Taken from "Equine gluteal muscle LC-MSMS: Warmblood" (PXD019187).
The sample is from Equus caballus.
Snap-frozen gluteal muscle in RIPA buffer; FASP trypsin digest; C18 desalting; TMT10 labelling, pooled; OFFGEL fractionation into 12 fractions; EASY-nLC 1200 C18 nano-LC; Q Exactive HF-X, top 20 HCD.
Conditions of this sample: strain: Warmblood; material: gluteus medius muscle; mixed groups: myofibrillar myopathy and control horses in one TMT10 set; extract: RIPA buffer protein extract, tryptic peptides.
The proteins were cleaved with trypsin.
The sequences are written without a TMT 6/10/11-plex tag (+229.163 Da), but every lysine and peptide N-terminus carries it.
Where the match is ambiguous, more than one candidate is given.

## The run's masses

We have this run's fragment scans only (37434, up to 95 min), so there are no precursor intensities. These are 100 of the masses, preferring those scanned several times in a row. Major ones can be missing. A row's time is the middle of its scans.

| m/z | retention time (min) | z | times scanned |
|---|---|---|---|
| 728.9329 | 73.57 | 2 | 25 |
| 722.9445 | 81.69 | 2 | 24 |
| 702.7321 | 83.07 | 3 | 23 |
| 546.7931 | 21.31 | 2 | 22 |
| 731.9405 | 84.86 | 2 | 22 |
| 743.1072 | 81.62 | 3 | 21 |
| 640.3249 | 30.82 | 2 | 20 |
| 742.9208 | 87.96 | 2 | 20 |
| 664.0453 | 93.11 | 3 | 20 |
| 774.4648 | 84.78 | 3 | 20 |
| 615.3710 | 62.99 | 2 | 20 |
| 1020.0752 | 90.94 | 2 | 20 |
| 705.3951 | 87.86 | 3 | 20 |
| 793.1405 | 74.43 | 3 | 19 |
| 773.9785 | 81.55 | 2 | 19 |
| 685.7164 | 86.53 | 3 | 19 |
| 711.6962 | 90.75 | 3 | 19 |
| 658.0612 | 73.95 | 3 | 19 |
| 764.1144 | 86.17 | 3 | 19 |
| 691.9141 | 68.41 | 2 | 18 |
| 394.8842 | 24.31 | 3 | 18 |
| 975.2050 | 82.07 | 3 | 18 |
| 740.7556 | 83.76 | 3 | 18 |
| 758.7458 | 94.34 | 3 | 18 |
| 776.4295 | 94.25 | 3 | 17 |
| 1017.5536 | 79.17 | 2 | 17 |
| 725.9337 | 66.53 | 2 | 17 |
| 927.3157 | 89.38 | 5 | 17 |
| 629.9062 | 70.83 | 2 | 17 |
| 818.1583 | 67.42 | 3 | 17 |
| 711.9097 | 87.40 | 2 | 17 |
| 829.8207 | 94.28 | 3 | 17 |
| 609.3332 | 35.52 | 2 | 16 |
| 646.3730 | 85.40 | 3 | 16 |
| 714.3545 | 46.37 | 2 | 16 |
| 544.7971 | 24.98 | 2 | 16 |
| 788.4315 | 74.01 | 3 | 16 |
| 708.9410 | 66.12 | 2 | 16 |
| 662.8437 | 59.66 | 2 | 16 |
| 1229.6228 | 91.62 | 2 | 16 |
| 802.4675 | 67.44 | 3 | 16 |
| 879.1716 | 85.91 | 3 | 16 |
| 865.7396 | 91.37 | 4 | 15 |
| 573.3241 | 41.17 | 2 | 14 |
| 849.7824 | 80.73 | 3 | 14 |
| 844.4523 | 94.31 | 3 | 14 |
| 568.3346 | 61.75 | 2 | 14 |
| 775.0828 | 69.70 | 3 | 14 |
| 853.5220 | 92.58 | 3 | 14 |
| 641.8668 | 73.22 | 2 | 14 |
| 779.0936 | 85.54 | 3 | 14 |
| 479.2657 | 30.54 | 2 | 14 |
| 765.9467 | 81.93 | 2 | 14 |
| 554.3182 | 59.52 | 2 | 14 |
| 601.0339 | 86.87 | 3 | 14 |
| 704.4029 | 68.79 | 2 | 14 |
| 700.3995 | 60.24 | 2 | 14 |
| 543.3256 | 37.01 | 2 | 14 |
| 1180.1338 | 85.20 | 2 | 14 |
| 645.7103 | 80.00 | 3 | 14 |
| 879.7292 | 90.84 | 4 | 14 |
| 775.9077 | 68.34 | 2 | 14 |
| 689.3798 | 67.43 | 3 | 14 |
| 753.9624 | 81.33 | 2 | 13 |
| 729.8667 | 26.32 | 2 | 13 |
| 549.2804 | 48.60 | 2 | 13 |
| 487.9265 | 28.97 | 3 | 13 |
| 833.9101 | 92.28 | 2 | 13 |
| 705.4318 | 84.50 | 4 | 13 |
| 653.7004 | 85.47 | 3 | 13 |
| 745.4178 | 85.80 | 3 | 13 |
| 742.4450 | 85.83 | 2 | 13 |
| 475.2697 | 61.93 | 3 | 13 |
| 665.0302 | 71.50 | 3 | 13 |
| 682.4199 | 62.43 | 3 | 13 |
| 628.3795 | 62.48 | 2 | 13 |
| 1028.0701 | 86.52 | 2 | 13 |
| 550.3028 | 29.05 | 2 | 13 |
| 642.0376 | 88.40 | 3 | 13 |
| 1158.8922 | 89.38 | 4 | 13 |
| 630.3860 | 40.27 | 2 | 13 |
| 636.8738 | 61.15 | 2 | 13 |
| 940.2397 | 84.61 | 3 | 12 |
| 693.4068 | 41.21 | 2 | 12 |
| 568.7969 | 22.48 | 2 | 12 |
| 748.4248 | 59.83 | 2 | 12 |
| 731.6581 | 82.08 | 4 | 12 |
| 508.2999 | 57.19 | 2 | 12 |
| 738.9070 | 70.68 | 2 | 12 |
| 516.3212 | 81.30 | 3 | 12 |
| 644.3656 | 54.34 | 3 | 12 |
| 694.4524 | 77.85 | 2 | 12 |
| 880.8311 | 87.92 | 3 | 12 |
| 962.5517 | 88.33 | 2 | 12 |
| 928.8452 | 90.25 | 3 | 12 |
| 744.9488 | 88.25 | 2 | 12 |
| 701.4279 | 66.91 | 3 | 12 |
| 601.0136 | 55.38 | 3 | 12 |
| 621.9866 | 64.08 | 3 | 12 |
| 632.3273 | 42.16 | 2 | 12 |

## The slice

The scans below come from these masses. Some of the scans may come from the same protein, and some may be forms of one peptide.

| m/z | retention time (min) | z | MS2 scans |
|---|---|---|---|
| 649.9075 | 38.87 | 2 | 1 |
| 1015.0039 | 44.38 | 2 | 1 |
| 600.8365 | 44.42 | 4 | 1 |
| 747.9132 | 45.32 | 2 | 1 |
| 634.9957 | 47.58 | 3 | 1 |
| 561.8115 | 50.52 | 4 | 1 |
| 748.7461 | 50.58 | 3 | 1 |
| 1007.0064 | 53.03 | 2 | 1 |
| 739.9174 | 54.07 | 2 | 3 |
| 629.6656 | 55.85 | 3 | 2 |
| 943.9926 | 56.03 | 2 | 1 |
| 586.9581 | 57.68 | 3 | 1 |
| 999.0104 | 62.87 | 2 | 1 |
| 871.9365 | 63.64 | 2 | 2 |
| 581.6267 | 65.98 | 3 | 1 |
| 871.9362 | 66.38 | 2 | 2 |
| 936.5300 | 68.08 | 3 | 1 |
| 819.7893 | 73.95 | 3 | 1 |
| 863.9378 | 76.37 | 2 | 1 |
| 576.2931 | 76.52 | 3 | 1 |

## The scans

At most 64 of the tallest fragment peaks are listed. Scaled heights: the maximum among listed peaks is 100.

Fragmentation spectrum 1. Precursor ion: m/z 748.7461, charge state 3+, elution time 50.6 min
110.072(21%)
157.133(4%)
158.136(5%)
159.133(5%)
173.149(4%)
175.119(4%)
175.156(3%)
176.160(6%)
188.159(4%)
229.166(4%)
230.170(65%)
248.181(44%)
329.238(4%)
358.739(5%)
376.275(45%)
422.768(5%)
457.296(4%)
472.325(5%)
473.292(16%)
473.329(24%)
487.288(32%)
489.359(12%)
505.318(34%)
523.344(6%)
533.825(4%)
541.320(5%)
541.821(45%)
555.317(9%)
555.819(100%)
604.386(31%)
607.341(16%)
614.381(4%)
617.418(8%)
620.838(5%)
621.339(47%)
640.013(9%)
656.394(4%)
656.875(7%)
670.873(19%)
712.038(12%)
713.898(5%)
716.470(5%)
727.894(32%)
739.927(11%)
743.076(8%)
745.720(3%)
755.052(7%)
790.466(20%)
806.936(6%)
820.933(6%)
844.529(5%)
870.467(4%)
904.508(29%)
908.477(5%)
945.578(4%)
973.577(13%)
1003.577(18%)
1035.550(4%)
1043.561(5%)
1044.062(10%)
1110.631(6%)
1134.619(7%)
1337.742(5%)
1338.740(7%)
Peptide: KEQEHMVNWVEK
Chance of being right: 0.99
Marked peaks: {"Imm-H": 110.072, "intact tag": 230.170, "b2^2+": 358.739, "y1": 376.275, "b3^2+": 422.768, "b4^2+": 487.288, "y2": 505.318, "b5^2+": 555.819, "y3": 604.386, "b6^2+": 621.339, "b7^2+": 670.873, "b2": 716.470, "b8^2+": 727.894, "prec-NH3^3+": 743.076, "y4": 790.466, "b9^2+": 820.933, "b3": 844.529, "b10^2+": 870.467, "y5": 904.508, "a4": 945.578, "b4": 973.577, "y6": 1003.577, "b5": 1110.631, "y7": 1134.619}

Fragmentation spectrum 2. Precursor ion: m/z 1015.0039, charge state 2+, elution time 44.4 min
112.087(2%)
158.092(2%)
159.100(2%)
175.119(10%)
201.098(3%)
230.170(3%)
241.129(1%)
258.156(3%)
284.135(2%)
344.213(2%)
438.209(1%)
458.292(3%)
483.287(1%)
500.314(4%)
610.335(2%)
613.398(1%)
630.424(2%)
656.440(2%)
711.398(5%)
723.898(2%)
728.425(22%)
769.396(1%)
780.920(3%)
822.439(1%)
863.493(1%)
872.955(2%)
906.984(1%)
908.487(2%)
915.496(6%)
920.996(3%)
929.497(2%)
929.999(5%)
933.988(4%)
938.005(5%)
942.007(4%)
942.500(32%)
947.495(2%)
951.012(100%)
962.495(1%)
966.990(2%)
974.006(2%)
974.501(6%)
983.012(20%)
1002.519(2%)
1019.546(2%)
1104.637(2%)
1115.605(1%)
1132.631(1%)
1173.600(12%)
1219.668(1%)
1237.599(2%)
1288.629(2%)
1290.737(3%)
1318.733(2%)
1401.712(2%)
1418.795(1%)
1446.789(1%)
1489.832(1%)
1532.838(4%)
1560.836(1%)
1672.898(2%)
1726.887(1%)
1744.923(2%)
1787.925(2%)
Peptide: NRLDYQISVQNM[+15.9949]M[+15.9949]R
Chance of being right: 0.99
Marked peaks: {"Imm-R-NH3": 112.087, "y1-NH3": 158.092, "y1": 175.119, "intact tag": 230.170, "y2-CH4SO": 258.156, "b1": 344.213, "b2-NH3": 483.287, "b2": 500.314, "b8^2+": 610.335, "b3": 613.398, "b4-NH3": 711.398, "b10^2+": 723.898, "b4": 728.425, "b11^2+": 780.920, "prec-CH4SO^2+": 983.012, "b6-NH3": 1002.519, "b6": 1019.546, "a7": 1104.637, "b7-NH3": 1115.605, "b7": 1132.631, "b8": 1219.668, "y10-CH4SO": 1237.599, "a9": 1290.737, "b9": 1318.733, "a10": 1418.795, "b10": 1446.789, "a11": 1532.838, "b11": 1560.836}

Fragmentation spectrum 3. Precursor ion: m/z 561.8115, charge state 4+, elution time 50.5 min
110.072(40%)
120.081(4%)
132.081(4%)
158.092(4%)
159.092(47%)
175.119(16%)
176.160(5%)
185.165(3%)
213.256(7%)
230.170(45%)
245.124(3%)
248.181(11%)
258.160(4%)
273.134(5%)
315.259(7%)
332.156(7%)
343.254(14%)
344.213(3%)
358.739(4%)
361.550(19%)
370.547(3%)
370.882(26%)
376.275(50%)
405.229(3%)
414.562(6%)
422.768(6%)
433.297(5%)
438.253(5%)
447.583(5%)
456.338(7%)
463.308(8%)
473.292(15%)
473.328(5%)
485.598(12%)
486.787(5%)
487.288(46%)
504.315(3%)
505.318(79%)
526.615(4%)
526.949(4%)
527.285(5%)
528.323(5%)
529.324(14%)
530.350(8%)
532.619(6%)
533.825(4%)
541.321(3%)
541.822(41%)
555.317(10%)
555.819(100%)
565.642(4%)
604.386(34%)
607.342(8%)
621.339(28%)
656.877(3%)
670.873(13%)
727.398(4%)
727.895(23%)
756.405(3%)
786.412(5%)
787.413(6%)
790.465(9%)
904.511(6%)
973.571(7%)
Same neutral mass as scan 1, in a different charge state and at about the same time. Recurring here: that scan's b6^2+, b7^2+, b8^2+, y1, y2, y3, y4 and y5.
Peptide: KEQEHMVNWVEK
Chance of being right: 0.99
Marked peaks: {"Imm-H": 110.072, "Imm-W": 159.092, "intact tag": 230.170, "b2^2+": 358.739, "b5^3+": 370.882, "y1": 376.275, "b6^3+": 414.562, "b3^2+": 422.768, "b7^3+": 447.583, "b8^3+": 485.598, "b4^2+": 487.288, "y2": 505.318, "b5^2+": 555.819, "y3": 604.386, "b6^2+": 621.339, "b7^2+": 670.873, "b8^2+": 727.895, "y4": 790.465, "y5": 904.511, "b4": 973.571}

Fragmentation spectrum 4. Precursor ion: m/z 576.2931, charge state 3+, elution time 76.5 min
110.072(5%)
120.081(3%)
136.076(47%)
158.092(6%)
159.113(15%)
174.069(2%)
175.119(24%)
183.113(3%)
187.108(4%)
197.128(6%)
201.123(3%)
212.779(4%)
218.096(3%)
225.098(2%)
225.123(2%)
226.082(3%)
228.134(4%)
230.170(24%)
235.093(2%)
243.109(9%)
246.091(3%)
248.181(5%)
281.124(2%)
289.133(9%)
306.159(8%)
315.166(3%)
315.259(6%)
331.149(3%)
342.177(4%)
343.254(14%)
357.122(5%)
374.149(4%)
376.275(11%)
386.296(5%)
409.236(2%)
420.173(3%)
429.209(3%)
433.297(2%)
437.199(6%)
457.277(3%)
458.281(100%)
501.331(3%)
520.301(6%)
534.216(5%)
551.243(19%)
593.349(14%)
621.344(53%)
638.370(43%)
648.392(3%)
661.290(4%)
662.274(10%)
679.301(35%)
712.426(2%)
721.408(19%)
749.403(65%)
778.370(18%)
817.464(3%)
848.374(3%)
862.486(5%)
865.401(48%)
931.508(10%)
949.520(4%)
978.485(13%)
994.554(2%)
Peptide: LDYQISVQNMMR
Chance of being right: 0.99
Marked peaks: {"Imm-Y": 136.076, "y1-NH3": 158.092, "SV-CO internal": 159.113, "y1": 175.119, "IS-H2O internal": 183.113, "SV internal": 187.108, "IS internal": 201.123, "NM-CO internal": 218.096, "VQ internal": 228.134, "intact tag": 230.170, "QN internal": 243.109, "NM internal": 246.091, "y2-NH3": 289.133, "y2": 306.159, "SVQ internal": 315.166, "a1": 315.259, "VQN internal": 342.177, "b1": 343.254, "QNM internal": 374.149, "y3-NH3": 420.173, "SVQN internal": 429.209, "y3": 437.199, "b2": 458.281, "y4-NH3": 534.216, "y4": 551.243, "a3": 593.349, "b3": 621.344, "y5-NH3": 662.274, "y5": 679.301, "a4": 721.408, "b4": 749.403, "y6": 778.370, "y7-NH3": 848.374, "b5": 862.486, "y7": 865.401, "b6-H2O": 931.508, "b6": 949.520, "y8": 978.485}

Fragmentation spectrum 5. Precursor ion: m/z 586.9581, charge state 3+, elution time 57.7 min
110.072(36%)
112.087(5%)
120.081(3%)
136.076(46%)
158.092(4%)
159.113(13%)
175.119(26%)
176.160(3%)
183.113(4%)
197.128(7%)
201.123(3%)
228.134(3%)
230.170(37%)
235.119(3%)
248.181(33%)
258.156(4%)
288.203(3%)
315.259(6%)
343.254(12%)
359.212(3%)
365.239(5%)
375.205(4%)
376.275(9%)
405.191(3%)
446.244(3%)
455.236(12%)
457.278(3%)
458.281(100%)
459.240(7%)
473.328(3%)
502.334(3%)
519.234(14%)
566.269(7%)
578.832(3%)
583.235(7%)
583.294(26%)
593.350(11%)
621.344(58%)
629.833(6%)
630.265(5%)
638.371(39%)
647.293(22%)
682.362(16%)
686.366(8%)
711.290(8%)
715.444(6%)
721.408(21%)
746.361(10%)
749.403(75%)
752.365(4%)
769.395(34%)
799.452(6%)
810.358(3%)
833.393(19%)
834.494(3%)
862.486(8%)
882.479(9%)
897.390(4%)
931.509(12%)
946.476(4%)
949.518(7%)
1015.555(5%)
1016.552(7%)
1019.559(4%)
Compared with scan 4, this peptide measures about 31.99 Da heavier. Shared peaks include scan 4's b1, b2, b3, b4, b5, b6 and y1. Moved by the same mass: that scan's y4 to 583.235, y5 to 711.290, y6 to 810.358, y7 to 897.390.
Peptide: LDYQISVQNM[+15.9949]M[+15.9949]R
Chance of being right: 0.99
Marked peaks: {"Imm-R-NH3": 112.087, "Imm-Y": 136.076, "y1-NH3": 158.092, "y1": 175.119, "IS-H2O internal": 183.113, "IS internal": 201.123, "VQ internal": 228.134, "intact tag": 230.170, "y2-CH4SO": 258.156, "a1": 315.259, "b1": 343.254, "y3-CH4SO": 405.191, "b2": 458.281, "y4-CH4SO": 519.234, "y4": 583.235, "a3": 593.350, "b3": 621.344, "y5-CH4SO": 647.293, "y5": 711.290, "a4": 721.408, "y6-CH4SO": 746.361, "b4": 749.403, "y6": 810.358, "y7-CH4SO": 833.393, "a5": 834.494, "b5": 862.486, "y7": 897.390, "b6-H2O": 931.509, "y8-CH4SO": 946.476, "b6": 949.518}

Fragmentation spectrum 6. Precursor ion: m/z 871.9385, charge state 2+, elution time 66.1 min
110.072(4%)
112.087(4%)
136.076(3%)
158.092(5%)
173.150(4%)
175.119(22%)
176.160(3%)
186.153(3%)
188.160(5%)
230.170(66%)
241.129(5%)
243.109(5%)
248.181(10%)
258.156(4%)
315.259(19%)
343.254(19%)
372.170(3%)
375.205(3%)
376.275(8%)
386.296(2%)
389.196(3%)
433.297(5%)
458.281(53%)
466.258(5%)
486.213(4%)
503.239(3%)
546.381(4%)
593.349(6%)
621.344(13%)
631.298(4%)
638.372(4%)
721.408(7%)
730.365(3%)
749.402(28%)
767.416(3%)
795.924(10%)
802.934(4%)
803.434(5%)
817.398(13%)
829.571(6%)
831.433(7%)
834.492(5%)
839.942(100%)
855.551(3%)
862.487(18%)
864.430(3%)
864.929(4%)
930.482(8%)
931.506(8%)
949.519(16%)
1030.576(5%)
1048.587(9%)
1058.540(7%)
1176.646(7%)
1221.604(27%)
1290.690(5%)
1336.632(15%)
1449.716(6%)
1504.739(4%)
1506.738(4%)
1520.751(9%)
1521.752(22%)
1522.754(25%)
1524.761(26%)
Compared with scan 5, this peptide measures about 15.99 Da lighter. Recurring here: scan 5's b1, b2, b3, b4, b5, b6 and y1.
Peptide: LDYQISVQNM[+15.9949]MR
Chance of being right: 0.55
Runners-up: LDYQISVQNMM[+15.9949]R (0.40)
Same sequence; the site is what is uncertain.
Marked peaks (top candidate): {"Imm-R-NH3": 112.087, "Imm-Y": 136.076, "y1-NH3": 158.092, "y1": 175.119, "intact tag": 230.170, "a1": 315.259, "b1": 343.254, "y3-CH4SO": 389.196, "b2": 458.281, "y4-CH4SO": 503.239, "a3": 593.349, "b3": 621.344, "y5-CH4SO": 631.298, "a4": 721.408, "y6-CH4SO": 730.365, "b4": 749.402, "y7-CH4SO": 817.398, "a5": 834.492, "prec-CH4SO^2+": 839.942, "b5": 862.487, "y8-CH4SO": 930.482, "b6-H2O": 931.506, "b6": 949.519, "b7-H2O": 1030.576, "b7": 1048.587, "y9-CH4SO": 1058.540, "b8": 1176.646, "y10-CH4SO": 1221.604, "b9": 1290.690, "y11-CH4SO": 1336.632}

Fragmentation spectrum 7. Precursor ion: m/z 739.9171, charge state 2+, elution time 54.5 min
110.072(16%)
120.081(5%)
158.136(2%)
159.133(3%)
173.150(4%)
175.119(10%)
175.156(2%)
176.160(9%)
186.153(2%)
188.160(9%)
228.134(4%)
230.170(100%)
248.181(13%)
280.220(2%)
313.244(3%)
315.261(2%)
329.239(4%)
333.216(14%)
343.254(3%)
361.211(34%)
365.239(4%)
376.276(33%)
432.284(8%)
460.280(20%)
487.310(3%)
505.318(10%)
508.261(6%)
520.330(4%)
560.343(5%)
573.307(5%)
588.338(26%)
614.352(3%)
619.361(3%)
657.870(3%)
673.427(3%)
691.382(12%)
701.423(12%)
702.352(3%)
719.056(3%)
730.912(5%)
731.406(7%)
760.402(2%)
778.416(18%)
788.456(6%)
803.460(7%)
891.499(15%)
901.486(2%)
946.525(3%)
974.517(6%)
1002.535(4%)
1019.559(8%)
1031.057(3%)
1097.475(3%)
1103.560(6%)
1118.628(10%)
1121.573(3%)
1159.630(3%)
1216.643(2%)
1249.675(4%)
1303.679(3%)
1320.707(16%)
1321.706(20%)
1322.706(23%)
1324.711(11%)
Peptide: MVQLSGEEK
Chance of being right: 0.99
Marked peaks: {"VQ internal": 228.134, "intact tag": 230.170, "a1": 333.216, "b1": 361.211, "y1": 376.276, "a2": 432.284, "b2": 460.280, "y2-H2O": 487.310, "y2": 505.318, "a3": 560.343, "b3": 588.338, "a4": 673.427, "y4": 691.382, "b4": 701.423, "prec-H2O^2+": 730.912, "prec-NH3^2+": 731.406, "y5-H2O": 760.402, "y5": 778.416, "b5": 788.456, "y6": 891.499, "a7": 946.525, "b7": 974.517, "y7-NH3": 1002.535, "y7": 1019.559, "b8": 1103.560, "y8": 1118.628}

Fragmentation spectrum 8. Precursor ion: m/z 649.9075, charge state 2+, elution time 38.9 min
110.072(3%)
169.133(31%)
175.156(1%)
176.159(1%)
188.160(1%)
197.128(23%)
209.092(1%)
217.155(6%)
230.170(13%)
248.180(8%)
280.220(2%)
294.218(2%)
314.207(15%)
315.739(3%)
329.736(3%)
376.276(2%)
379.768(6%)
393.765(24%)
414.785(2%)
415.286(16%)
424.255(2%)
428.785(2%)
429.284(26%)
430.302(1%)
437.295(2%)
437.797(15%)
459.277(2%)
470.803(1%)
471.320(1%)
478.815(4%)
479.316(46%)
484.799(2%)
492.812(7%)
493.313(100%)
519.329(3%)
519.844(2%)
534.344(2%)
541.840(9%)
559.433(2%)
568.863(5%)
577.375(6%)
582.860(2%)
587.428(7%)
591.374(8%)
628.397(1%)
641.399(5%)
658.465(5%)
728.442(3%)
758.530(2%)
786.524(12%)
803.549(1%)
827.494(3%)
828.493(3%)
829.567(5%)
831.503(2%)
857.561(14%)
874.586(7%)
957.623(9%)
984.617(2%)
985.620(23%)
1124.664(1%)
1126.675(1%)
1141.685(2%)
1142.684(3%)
Peptide: KAQAQPVV
Chance of being right: 0.99
Marked peaks: {"PV-CO internal": 169.133, "PV internal": 197.128, "y2": 217.155, "intact tag": 230.170, "y3": 314.207, "y4-H2O": 424.255, "b4^2+": 429.284, "b5-NH3^2+": 484.799, "b5^2+": 493.313, "b6^2+": 541.840, "a1": 559.433, "b7-NH3^2+": 582.860, "b1": 587.428, "b7^2+": 591.374, "prec-NH3^2+": 641.399, "b2": 658.465, "a3": 758.530, "b3": 786.524, "a4": 829.567, "b4": 857.561, "a5": 957.623, "b5": 985.620}

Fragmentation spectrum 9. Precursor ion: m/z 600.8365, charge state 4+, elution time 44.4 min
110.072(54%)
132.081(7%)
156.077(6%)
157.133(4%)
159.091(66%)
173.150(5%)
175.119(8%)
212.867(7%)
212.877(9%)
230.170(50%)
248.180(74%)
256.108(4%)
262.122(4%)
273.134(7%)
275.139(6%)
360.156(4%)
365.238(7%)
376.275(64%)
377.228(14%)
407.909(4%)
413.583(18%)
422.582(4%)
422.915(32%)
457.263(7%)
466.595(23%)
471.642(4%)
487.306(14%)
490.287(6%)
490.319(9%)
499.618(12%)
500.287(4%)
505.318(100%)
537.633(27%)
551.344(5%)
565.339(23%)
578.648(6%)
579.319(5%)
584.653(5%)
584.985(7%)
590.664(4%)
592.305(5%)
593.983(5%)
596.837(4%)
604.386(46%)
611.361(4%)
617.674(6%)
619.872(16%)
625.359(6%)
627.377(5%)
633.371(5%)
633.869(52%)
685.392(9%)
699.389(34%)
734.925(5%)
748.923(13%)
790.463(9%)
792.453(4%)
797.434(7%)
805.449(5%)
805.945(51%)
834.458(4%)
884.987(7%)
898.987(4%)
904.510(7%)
Compared with scan 3, this peptide measures about 156.10 Da heavier. Recurring here: scan 3's y1, y2, y3, y4 and y5. Moved by the same mass, divided by the ion's charge: that scan's b4^2+ to 565.339 (b5^2+ here), b5^2+ to 633.869 (b6^2+ here), b5^3+ to 422.915 (b6^3+ here), b6^2+ to 699.389 (b7^2+ here), b6^3+ to 466.595 (b7^3+ here).
Peptide: RKEQEHMVNWVEK
Chance of being right: 0.99
Marked peaks: {"Imm-H": 110.072, "Imm-W": 159.091, "intact tag": 230.170, "y1": 376.275, "b5^3+": 377.228, "b6^3+": 422.915, "b7^3+": 466.595, "y2-H2O": 487.306, "b8^3+": 499.618, "y2": 505.318, "b9^3+": 537.633, "b5^2+": 565.339, "y3": 604.386, "b6-NH3^2+": 625.359, "b6^2+": 633.869, "b7^2+": 699.389, "b8^2+": 748.923, "y4": 790.463, "b9-NH3^2+": 797.434, "b9^2+": 805.945, "b10^2+": 898.987, "y5": 904.510}

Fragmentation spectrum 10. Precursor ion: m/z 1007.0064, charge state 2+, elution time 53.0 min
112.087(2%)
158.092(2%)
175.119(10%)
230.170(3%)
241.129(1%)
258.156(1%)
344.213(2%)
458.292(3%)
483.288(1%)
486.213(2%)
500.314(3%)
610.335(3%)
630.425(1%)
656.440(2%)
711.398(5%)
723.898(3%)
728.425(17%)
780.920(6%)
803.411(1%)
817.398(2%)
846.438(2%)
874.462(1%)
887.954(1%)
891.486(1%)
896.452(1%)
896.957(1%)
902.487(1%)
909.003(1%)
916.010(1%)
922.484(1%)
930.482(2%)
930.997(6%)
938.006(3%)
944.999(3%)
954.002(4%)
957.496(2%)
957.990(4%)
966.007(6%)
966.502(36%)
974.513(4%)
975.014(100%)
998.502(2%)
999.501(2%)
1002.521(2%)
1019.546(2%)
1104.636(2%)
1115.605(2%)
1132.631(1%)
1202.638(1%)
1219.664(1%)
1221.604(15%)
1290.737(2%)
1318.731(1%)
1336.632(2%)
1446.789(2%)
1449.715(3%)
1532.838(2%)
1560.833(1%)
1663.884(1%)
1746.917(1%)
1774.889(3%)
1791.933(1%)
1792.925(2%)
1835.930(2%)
Relative to scan 2, this peptide measures about 16.00 Da lighter. Shared peaks include scan 2's b8, b8^2+, b9, b10, b10^2+, b11, b11^2+ and y1.
Peptide: NRLDYQISVQNMM[+15.9949]R
Chance of being right: 0.75
Runners-up: NRLDYQISVQNM[+15.9949]MR (0.20)
Same sequence; the site is what is uncertain.
Marked peaks (top candidate): {"Imm-R-NH3": 112.087, "y1-NH3": 158.092, "y1": 175.119, "intact tag": 230.170, "y2-CH4SO": 258.156, "b1": 344.213, "b2-NH3": 483.288, "b2": 500.314, "b8^2+": 610.335, "b4-NH3": 711.398, "b10^2+": 723.898, "b4": 728.425, "b11^2+": 780.920, "y7-CH4SO": 817.398, "b12^2+": 846.438, "b5-NH3": 874.462, "b5": 891.486, "y8-CH4SO": 930.482, "prec-CH4SO^2+": 975.014, "prec-NH3^2+": 998.502, "b6-NH3": 1002.521, "b6": 1019.546, "a7": 1104.636, "b7-NH3": 1115.605, "b7": 1132.631, "b8-NH3": 1202.638, "b8": 1219.664, "y10-CH4SO": 1221.604, "a9": 1290.737, "b9": 1318.731, "y11-CH4SO": 1336.632, "b10": 1446.789, "y12-CH4SO": 1449.715, "a11": 1532.838, "b11": 1560.833, "b13-CH4SO": 1774.889}

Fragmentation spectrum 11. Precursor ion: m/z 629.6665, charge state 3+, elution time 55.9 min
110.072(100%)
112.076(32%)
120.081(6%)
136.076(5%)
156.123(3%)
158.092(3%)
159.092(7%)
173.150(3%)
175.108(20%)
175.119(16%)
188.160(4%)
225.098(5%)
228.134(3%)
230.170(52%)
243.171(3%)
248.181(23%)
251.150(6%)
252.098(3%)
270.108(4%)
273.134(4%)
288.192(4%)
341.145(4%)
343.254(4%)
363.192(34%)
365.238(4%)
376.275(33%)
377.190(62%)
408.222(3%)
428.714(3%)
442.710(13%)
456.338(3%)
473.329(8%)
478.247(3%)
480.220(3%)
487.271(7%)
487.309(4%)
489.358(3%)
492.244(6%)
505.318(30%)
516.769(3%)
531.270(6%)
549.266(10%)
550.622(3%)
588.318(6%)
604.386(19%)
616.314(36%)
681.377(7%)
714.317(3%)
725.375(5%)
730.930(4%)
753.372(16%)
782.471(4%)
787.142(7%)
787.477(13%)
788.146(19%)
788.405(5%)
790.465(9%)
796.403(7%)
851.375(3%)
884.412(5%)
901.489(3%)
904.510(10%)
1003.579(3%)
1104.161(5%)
Compared with scan 1, the neutral mass is about 357.24 Da lighter. The peaks in common include scan 1's y1, y2, y3, y4, y5 and y6. Moved by the same mass, divided by the ion's charge: that scan's b5^2+ to 377.190 (b4^2+ here), b6^2+ to 442.710 (b5^2+ here), b7^2+ to 492.244 (b6^2+ here), b8^2+ to 549.266 (b7^2+ here).
Peptide: EQEHMVNWVEK
Chance of being right: 0.99
Marked peaks: {"Imm-H": 110.072, "Imm-W": 159.092, "intact tag": 230.170, "y1": 376.275, "b4^2+": 377.190, "b5^2+": 442.710, "b2": 487.271, "y2-H2O": 487.309, "b6^2+": 492.244, "y2": 505.318, "b7^2+": 549.266, "a3": 588.318, "y3": 604.386, "b3": 616.314, "a4": 725.375, "b4": 753.372, "y4": 790.465, "b5": 884.412, "y5": 904.510, "y6": 1003.579}

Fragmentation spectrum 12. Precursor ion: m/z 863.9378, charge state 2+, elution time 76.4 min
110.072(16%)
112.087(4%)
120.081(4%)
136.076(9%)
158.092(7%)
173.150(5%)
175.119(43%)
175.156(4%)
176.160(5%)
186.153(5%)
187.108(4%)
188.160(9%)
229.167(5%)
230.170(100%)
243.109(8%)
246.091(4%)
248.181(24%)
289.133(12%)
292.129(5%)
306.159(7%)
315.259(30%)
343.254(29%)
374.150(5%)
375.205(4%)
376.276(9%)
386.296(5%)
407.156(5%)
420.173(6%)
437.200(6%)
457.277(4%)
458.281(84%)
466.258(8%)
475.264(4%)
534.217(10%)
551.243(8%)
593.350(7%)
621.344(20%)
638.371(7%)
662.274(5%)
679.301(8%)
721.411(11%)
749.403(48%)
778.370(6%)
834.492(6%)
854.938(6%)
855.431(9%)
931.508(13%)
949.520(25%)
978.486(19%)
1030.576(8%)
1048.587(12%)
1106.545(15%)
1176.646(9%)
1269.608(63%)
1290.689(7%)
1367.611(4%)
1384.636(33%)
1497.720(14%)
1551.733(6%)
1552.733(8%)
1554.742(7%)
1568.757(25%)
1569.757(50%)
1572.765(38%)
The same neutral mass as scan 4, in a different charge state and at about the same time. Recurring here: scan 4's b6, y1, y2, y3, y4, y5, y6 and y8.
Peptide: LDYQISVQNMMR
Chance of being right: 0.99
Marked peaks: {"Imm-R-NH3": 112.087, "Imm-Y": 136.076, "y1-NH3": 158.092, "y1": 175.119, "SV internal": 187.108, "intact tag": 230.170, "QN internal": 243.109, "NM internal": 246.091, "y2-NH3": 289.133, "YQ internal": 292.129, "y2": 306.159, "a1": 315.259, "b1": 343.254, "QNM internal": 374.150, "DYQ internal": 407.156, "y3-NH3": 420.173, "y3": 437.200, "b2": 458.281, "y4-NH3": 534.217, "y4": 551.243, "a3": 593.350, "b3": 621.344, "y5-NH3": 662.274, "y5": 679.301, "a4": 721.411, "b4": 749.403, "y6": 778.370, "prec-H2O^2+": 854.938, "prec-NH3^2+": 855.431, "b6-H2O": 931.508, "b6": 949.520, "y8": 978.486, "b7-H2O": 1030.576, "b7": 1048.587, "y9": 1106.545, "b8": 1176.646, "y10": 1269.608, "b9": 1290.689, "y11-NH3": 1367.611, "y11": 1384.636}

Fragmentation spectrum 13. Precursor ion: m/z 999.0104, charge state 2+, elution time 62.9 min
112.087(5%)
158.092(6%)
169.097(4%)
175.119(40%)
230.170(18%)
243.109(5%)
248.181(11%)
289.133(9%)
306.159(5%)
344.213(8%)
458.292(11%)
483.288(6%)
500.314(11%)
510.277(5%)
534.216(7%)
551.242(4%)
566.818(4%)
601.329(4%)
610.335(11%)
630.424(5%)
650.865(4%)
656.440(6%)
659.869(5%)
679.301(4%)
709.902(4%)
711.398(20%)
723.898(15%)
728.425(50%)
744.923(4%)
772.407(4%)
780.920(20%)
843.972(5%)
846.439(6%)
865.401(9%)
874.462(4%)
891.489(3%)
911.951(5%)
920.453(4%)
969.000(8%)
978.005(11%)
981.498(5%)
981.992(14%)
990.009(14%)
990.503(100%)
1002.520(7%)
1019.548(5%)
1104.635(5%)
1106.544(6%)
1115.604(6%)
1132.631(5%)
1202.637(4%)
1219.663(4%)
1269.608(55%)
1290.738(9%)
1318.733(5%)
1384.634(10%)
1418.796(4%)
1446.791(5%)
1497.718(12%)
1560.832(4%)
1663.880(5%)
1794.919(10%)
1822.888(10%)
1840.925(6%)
Compared with scan 2, this peptide measures about 31.99 Da lighter. Shared peaks include scan 2's b8, b8^2+, b9, b10, b10^2+, b11, b11^2+ and y1.
Peptide: NRLDYQISVQNMMR
Chance of being right: 0.99
Marked peaks: {"Imm-R-NH3": 112.087, "y1-NH3": 158.092, "y1": 175.119, "intact tag": 230.170, "QN internal": 243.109, "y2-NH3": 289.133, "y2": 306.159, "b1": 344.213, "b2-NH3": 483.288, "b2": 500.314, "y4-NH3": 534.216, "y4": 551.242, "b7^2+": 566.818, "b8-H2O^2+": 601.329, "b8^2+": 610.335, "b9-H2O^2+": 650.865, "b9^2+": 659.869, "y5": 679.301, "b4-NH3": 711.398, "b10^2+": 723.898, "b4": 728.425, "b11-NH3^2+": 772.407, "b11^2+": 780.920, "b12^2+": 846.439, "y7": 865.401, "b5-NH3": 874.462, "b5": 891.489, "prec-H2O^2+": 990.009, "prec-NH3^2+": 990.503, "b6-NH3": 1002.520, "b6": 1019.548, "a7": 1104.635, "y9": 1106.544, "b7-NH3": 1115.604, "b7": 1132.631, "b8-NH3": 1202.637, "b8": 1219.663, "y10": 1269.608, "a9": 1290.738, "b9": 1318.733, "y11": 1384.634, "a10": 1418.796, "b10": 1446.791, "y12": 1497.718, "b11": 1560.832}

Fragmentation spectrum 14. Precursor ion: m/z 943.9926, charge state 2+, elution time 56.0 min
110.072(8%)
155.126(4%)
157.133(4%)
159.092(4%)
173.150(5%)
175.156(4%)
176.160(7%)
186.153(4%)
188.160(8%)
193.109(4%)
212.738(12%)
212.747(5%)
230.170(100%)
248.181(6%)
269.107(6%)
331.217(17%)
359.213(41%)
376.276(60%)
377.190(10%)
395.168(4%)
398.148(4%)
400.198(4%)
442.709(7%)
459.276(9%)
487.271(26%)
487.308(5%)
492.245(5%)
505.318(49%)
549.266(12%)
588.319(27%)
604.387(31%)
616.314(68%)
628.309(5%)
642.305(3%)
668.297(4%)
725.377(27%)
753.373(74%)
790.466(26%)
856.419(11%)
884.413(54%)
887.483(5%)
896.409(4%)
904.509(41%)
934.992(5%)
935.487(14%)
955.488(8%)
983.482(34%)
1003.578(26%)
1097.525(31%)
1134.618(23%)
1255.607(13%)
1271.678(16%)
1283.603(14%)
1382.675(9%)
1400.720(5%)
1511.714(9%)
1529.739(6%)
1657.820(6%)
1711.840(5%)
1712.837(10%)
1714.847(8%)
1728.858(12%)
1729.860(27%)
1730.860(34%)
The same neutral mass as scan 11, at another charge and at about the same time. The peaks in common include that scan's b6^2+, b7^2+, y1, y2, y3, y4, y5 and y6.
Peptide: EQEHMVNWVEK
Chance of being right: 0.99
Marked peaks: {"Imm-H": 110.072, "Imm-W": 159.092, "intact tag": 230.170, "HM internal": 269.107, "a1": 331.217, "b1": 359.213, "y1": 376.276, "QEH internal": 395.168, "EHM internal": 398.148, "VNW internal": 400.198, "b5^2+": 442.709, "a2": 459.276, "b2": 487.271, "y2-H2O": 487.308, "b6^2+": 492.245, "y2": 505.318, "b7^2+": 549.266, "a3": 588.319, "y3": 604.387, "b3": 616.314, "b8^2+": 642.305, "a4": 725.377, "b4": 753.373, "y4": 790.466, "a5": 856.419, "b5": 884.413, "y5-NH3": 887.483, "y5": 904.509, "prec-H2O^2+": 934.992, "prec-NH3^2+": 935.487, "a6": 955.488, "b6": 983.482, "y6": 1003.578, "b7": 1097.525, "y7": 1134.618, "a8": 1255.607, "y8": 1271.678, "b8": 1283.603, "b9": 1382.675, "y9": 1400.720, "b10": 1511.714}

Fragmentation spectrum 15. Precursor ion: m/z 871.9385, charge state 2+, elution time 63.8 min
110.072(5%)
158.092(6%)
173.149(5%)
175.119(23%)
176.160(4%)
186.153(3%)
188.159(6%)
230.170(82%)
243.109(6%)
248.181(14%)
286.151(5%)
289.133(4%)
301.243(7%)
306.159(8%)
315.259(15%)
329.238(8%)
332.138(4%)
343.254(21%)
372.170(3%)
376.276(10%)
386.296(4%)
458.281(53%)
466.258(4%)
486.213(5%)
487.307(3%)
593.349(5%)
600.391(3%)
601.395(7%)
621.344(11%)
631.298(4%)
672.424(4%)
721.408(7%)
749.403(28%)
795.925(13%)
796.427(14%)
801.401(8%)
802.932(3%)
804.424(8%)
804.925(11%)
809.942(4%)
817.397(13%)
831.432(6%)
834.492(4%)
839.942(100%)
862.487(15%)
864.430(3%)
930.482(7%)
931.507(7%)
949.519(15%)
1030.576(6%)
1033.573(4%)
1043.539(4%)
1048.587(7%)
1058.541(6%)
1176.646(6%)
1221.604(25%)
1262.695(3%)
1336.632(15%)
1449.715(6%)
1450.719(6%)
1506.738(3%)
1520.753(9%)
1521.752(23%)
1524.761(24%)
Relative to scan 5, this peptide measures about 15.99 Da lighter. The peaks in common include that scan's b1, b2, b3, b4, b5, b6 and y1.
Peptide: LDYQISVQNM[+15.9949]MR
Chance of being right: 0.98
Marked peaks: {"y1-NH3": 158.092, "y1": 175.119, "intact tag": 230.170, "y2-NH3": 289.133, "y2": 306.159, "a1": 315.259, "b1": 343.254, "b2": 458.281, "a3": 593.349, "b3": 621.344, "y5-CH4SO": 631.298, "a4": 721.408, "b4": 749.403, "y7-CH4SO": 817.397, "a5": 834.492, "prec-CH4SO^2+": 839.942, "b5": 862.487, "y8-CH4SO": 930.482, "b6-H2O": 931.507, "b6": 949.519, "b7-H2O": 1030.576, "b7": 1048.587, "y9-CH4SO": 1058.541, "b8": 1176.646, "y10-CH4SO": 1221.604, "y11-CH4SO": 1336.632}

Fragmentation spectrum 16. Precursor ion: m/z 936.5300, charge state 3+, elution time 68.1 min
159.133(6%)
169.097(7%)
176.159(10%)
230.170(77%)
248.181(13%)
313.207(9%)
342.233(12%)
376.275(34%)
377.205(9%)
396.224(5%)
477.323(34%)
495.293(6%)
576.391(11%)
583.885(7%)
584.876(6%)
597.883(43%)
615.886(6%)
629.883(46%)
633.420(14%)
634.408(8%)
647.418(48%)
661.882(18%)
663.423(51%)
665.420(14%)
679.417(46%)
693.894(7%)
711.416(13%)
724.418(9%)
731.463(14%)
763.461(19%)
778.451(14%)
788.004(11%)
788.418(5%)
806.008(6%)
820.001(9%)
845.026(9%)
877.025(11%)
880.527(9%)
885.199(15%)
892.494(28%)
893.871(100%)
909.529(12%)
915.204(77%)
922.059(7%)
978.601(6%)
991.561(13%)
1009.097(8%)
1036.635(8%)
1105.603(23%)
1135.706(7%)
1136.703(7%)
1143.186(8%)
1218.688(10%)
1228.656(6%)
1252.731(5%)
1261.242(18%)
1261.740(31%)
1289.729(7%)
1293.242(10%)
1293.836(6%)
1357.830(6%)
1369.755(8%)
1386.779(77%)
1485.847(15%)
Peptide: M[+15.9949]M[+15.9949]ASGILKVPAINVNDSVTK
Chance of being right: 0.99
Marked peaks: {"intact tag": 230.170, "y1": 376.275, "b1": 377.205, "PAIN internal": 396.224, "y2": 477.323, "PAINV internal": 495.293, "y3": 576.391, "b8^2+": 661.882, "y4": 663.423, "y11^2+": 693.894, "b9^2+": 711.416, "y5": 778.451, "b6-CH4SO": 788.418, "y6": 892.494, "prec-CH4SO^3+": 915.204, "y13^2+": 922.059, "y14^2+": 978.601, "y7": 991.561, "y8": 1105.603, "y9": 1218.688, "y10": 1289.729, "b9-CH4SO": 1357.830, "y11-NH3": 1369.755, "y11": 1386.779, "y12": 1485.847}

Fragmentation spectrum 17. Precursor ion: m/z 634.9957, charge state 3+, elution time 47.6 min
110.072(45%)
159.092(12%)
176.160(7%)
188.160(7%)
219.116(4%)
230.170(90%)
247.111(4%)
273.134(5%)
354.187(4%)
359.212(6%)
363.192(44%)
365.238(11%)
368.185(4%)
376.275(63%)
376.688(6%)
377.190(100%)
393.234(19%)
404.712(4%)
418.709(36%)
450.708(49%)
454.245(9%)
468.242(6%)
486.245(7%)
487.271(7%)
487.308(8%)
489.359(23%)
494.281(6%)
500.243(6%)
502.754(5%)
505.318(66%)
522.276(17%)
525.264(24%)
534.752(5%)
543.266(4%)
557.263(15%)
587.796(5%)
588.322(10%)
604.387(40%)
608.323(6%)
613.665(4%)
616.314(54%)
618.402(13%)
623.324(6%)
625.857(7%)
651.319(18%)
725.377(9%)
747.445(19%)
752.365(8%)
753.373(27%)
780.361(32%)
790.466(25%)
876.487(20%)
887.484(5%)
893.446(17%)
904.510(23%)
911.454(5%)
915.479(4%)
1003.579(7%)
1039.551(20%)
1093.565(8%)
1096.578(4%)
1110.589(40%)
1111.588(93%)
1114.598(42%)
Compared with scan 11, this peptide measures about 15.99 Da heavier. Recurring here: scan 11's b4, b4^2+, y1, y2, y3, y4, y5 and y6. Moved by the same mass, divided by the ion's charge: that scan's b5^2+ to 450.708, b6^2+ to 500.243, b7^2+ to 557.263.
Peptide: EQEHM[+15.9949]VNWVEK
Chance of being right: 0.99
Marked peaks: {"Imm-H": 110.072, "Imm-W": 159.092, "M[+15.9949]V-CO internal": 219.116, "intact tag": 230.170, "M[+15.9949]V internal": 247.111, "b1": 359.212, "b4-H2O^2+": 368.185, "y1": 376.275, "b4^2+": 377.190, "b5^2+": 450.708, "b2": 487.271, "y2-H2O": 487.308, "b6^2+": 500.243, "y2": 505.318, "b7^2+": 557.263, "a3": 588.322, "y3": 604.387, "prec-CH4SO^3+": 613.665, "b3": 616.314, "a4": 725.377, "b4": 753.373, "y4": 790.466, "y5-NH3": 887.484, "y5": 904.510, "y6": 1003.579}

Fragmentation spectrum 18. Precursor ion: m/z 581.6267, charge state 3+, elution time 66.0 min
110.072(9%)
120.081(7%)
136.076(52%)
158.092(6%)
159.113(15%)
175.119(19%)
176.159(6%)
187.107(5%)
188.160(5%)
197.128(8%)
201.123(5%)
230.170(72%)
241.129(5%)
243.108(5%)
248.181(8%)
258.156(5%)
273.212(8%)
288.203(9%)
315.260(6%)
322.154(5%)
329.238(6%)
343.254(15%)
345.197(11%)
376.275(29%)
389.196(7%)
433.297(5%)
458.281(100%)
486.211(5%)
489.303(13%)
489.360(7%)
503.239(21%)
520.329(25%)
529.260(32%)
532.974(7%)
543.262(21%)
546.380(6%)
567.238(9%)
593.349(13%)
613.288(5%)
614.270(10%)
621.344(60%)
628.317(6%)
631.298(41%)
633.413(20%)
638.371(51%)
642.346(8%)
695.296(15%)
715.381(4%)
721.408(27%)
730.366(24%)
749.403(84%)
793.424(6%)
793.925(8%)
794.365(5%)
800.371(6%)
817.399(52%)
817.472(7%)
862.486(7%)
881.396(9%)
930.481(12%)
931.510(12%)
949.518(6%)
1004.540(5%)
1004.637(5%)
The same neutral mass as scan 15, in a different charge state, but 2 min later. A modification may sit on another residue here, which would move the fragments between the two sites. Recurring here: that scan's b1, b2, b3, b4, b5, b6 and y1.
Peptide: LDYQISVQNMM[+15.9949]R
Chance of being right: 0.80
Runners-up: LDYQISVQNM[+15.9949]MR (0.20)
Same sequence; the site is what is uncertain.
Marked peaks (top candidate): {"Imm-Y": 136.076, "y1-NH3": 158.092, "y1": 175.119, "intact tag": 230.170, "y2-CH4SO": 258.156, "a1": 315.260, "y2": 322.154, "b1": 343.254, "y3-CH4SO": 389.196, "b2": 458.281, "y4-CH4SO": 503.239, "y4": 567.238, "a3": 593.349, "b3": 621.344, "y5-CH4SO": 631.298, "y5": 695.296, "a4": 721.408, "y6-CH4SO": 730.366, "b4": 749.403, "y6": 794.365, "y7-CH4SO": 817.399, "b5": 862.486, "y7": 881.396, "y8-CH4SO": 930.481, "b6-H2O": 931.510, "b6": 949.518}

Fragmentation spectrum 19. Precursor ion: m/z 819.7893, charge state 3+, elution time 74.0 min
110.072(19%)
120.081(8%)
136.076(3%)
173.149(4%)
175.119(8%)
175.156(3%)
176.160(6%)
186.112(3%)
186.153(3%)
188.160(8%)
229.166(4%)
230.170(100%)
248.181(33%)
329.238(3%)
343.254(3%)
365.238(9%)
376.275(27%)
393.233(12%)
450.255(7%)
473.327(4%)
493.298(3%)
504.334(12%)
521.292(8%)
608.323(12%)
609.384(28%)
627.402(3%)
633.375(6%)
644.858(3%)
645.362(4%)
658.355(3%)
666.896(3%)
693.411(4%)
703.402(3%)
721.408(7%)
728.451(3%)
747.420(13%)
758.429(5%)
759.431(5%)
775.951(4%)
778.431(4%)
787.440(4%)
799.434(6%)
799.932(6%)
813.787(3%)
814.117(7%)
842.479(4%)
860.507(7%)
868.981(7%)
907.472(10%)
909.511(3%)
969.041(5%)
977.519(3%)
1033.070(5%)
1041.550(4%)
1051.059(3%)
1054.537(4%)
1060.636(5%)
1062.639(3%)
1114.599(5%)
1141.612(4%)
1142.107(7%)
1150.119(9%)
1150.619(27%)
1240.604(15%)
Peptide: YGASIGEFADKLNEQK
Chance of being right: 0.99
Marked peaks: {"Imm-F": 120.081, "Imm-Y": 136.076, "intact tag": 230.170, "a1": 365.238, "y1": 376.275, "b1": 393.233, "b2": 450.255, "a3": 493.298, "y2": 504.334, "b3": 521.292, "b4": 608.323, "y6^2+": 609.384, "y3": 633.375, "y7^2+": 666.896, "y8-H2O^2+": 693.411, "b5-H2O": 703.402, "b5": 721.408, "y4": 747.420, "y9^2+": 775.951, "b6": 778.431, "b11^2+": 799.434, "b11^2+ 13C": 799.932, "prec-H2O^3+": 813.787, "prec-NH3^3+": 814.117, "y5": 860.507, "y11^2+": 868.981, "b7": 907.472, "y13^2+": 969.041, "b14^2+": 977.519, "y15^2+": 1033.070, "b15^2+": 1041.550, "b8": 1054.537, "b10": 1240.604}

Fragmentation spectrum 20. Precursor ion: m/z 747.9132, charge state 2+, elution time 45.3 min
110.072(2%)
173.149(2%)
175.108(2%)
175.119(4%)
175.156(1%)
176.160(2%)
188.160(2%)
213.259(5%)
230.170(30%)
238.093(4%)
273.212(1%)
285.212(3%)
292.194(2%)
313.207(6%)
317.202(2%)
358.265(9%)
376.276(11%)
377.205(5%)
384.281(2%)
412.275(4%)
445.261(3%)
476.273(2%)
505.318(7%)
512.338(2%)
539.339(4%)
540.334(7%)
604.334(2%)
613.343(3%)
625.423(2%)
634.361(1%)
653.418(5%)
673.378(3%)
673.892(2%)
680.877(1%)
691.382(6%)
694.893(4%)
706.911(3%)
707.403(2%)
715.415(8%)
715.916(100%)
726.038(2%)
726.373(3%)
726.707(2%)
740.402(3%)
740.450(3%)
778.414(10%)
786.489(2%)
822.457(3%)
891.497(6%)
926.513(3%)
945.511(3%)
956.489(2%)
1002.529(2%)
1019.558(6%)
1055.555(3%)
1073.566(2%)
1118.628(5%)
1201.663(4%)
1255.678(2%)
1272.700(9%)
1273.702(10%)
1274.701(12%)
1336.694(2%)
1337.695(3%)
Compared with scan 7, this peptide measures about 15.99 Da heavier. The peaks in common include that scan's y1, y2, y4, y5, y6, y7 and y8. Moved by the same mass: that scan's b1 to 377.205, b2 to 476.273, b3 to 604.334.
Peptide: M[+15.9949]VQLSGEEK
Chance of being right: 0.99
Marked peaks: {"intact tag": 230.170, "y1-H2O": 358.265, "y1": 376.276, "b1": 377.205, "b2-CH4SO": 412.275, "b2": 476.273, "y2": 505.318, "b3-CH4SO": 540.334, "b3": 604.334, "y3": 634.361, "b4-CH4SO": 653.418, "y4-H2O": 673.378, "y4": 691.382, "prec-CH4SO^2+": 715.916, "b5-CH4SO": 740.450, "y5": 778.414, "y6": 891.497, "b7-CH4SO": 926.513, "y7-NH3": 1002.529, "y7": 1019.558, "b8-CH4SO": 1055.555, "y8": 1118.628}

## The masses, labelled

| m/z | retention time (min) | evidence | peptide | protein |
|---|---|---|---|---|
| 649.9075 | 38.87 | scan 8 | KAQAQPVV | ATP5PB |
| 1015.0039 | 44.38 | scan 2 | NRLDYQISVQNM[+15.9949]M[+15.9949]R | ATP5PB |
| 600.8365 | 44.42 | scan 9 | RKEQEHMVNWVEK | ATP5PB |
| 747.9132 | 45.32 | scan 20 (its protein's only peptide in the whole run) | M[+15.9949]VQLSGEEK | HBB (or a close relative) (rests on one peptide) |
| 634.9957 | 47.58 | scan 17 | EQEHM[+15.9949]VNWVEK | ATP5PB |
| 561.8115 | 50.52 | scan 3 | KEQEHMVNWVEK | ATP5PB |
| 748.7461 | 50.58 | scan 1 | KEQEHMVNWVEK | ATP5PB |
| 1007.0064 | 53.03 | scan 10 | NRLDYQISVQNMM[+15.9949]R (site uncertain) | ATP5PB |
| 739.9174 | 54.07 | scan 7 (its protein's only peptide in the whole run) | MVQLSGEEK | HBB (or a close relative) (rests on one peptide) |
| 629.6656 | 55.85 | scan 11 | EQEHMVNWVEK | ATP5PB |
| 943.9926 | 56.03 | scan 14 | EQEHMVNWVEK | ATP5PB |
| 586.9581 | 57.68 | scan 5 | LDYQISVQNM[+15.9949]M[+15.9949]R | ATP5PB |
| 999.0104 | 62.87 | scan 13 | NRLDYQISVQNMMR | ATP5PB |
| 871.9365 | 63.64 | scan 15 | LDYQISVQNM[+15.9949]MR | ATP5PB |
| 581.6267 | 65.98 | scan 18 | LDYQISVQNMM[+15.9949]R (site uncertain) | ATP5PB |
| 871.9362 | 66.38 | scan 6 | LDYQISVQNM[+15.9949]MR (site uncertain) | ATP5PB |
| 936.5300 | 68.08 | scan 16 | M[+15.9949]M[+15.9949]ASGILKVPAINVNDSVTK | adenosylhomocysteinase (A0A3Q2HUY8) |
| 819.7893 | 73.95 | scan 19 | YGASIGEFADKLNEQK | ATP5PB |
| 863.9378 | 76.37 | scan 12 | LDYQISVQNMMR | ATP5PB |
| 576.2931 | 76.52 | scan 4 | LDYQISVQNMMR | ATP5PB |

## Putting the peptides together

- Scans 1, 2, 3, 4, 5, 6, 8, 9, 10, 11, 12, 13, 14, 15, 17, 18 and 19: 7 peptides of ATP synthase subunit b (ATP5PB, A0A9L0TAR1). These scans cover residues 147-162, 226-252 and 280-287 of its 287 residues.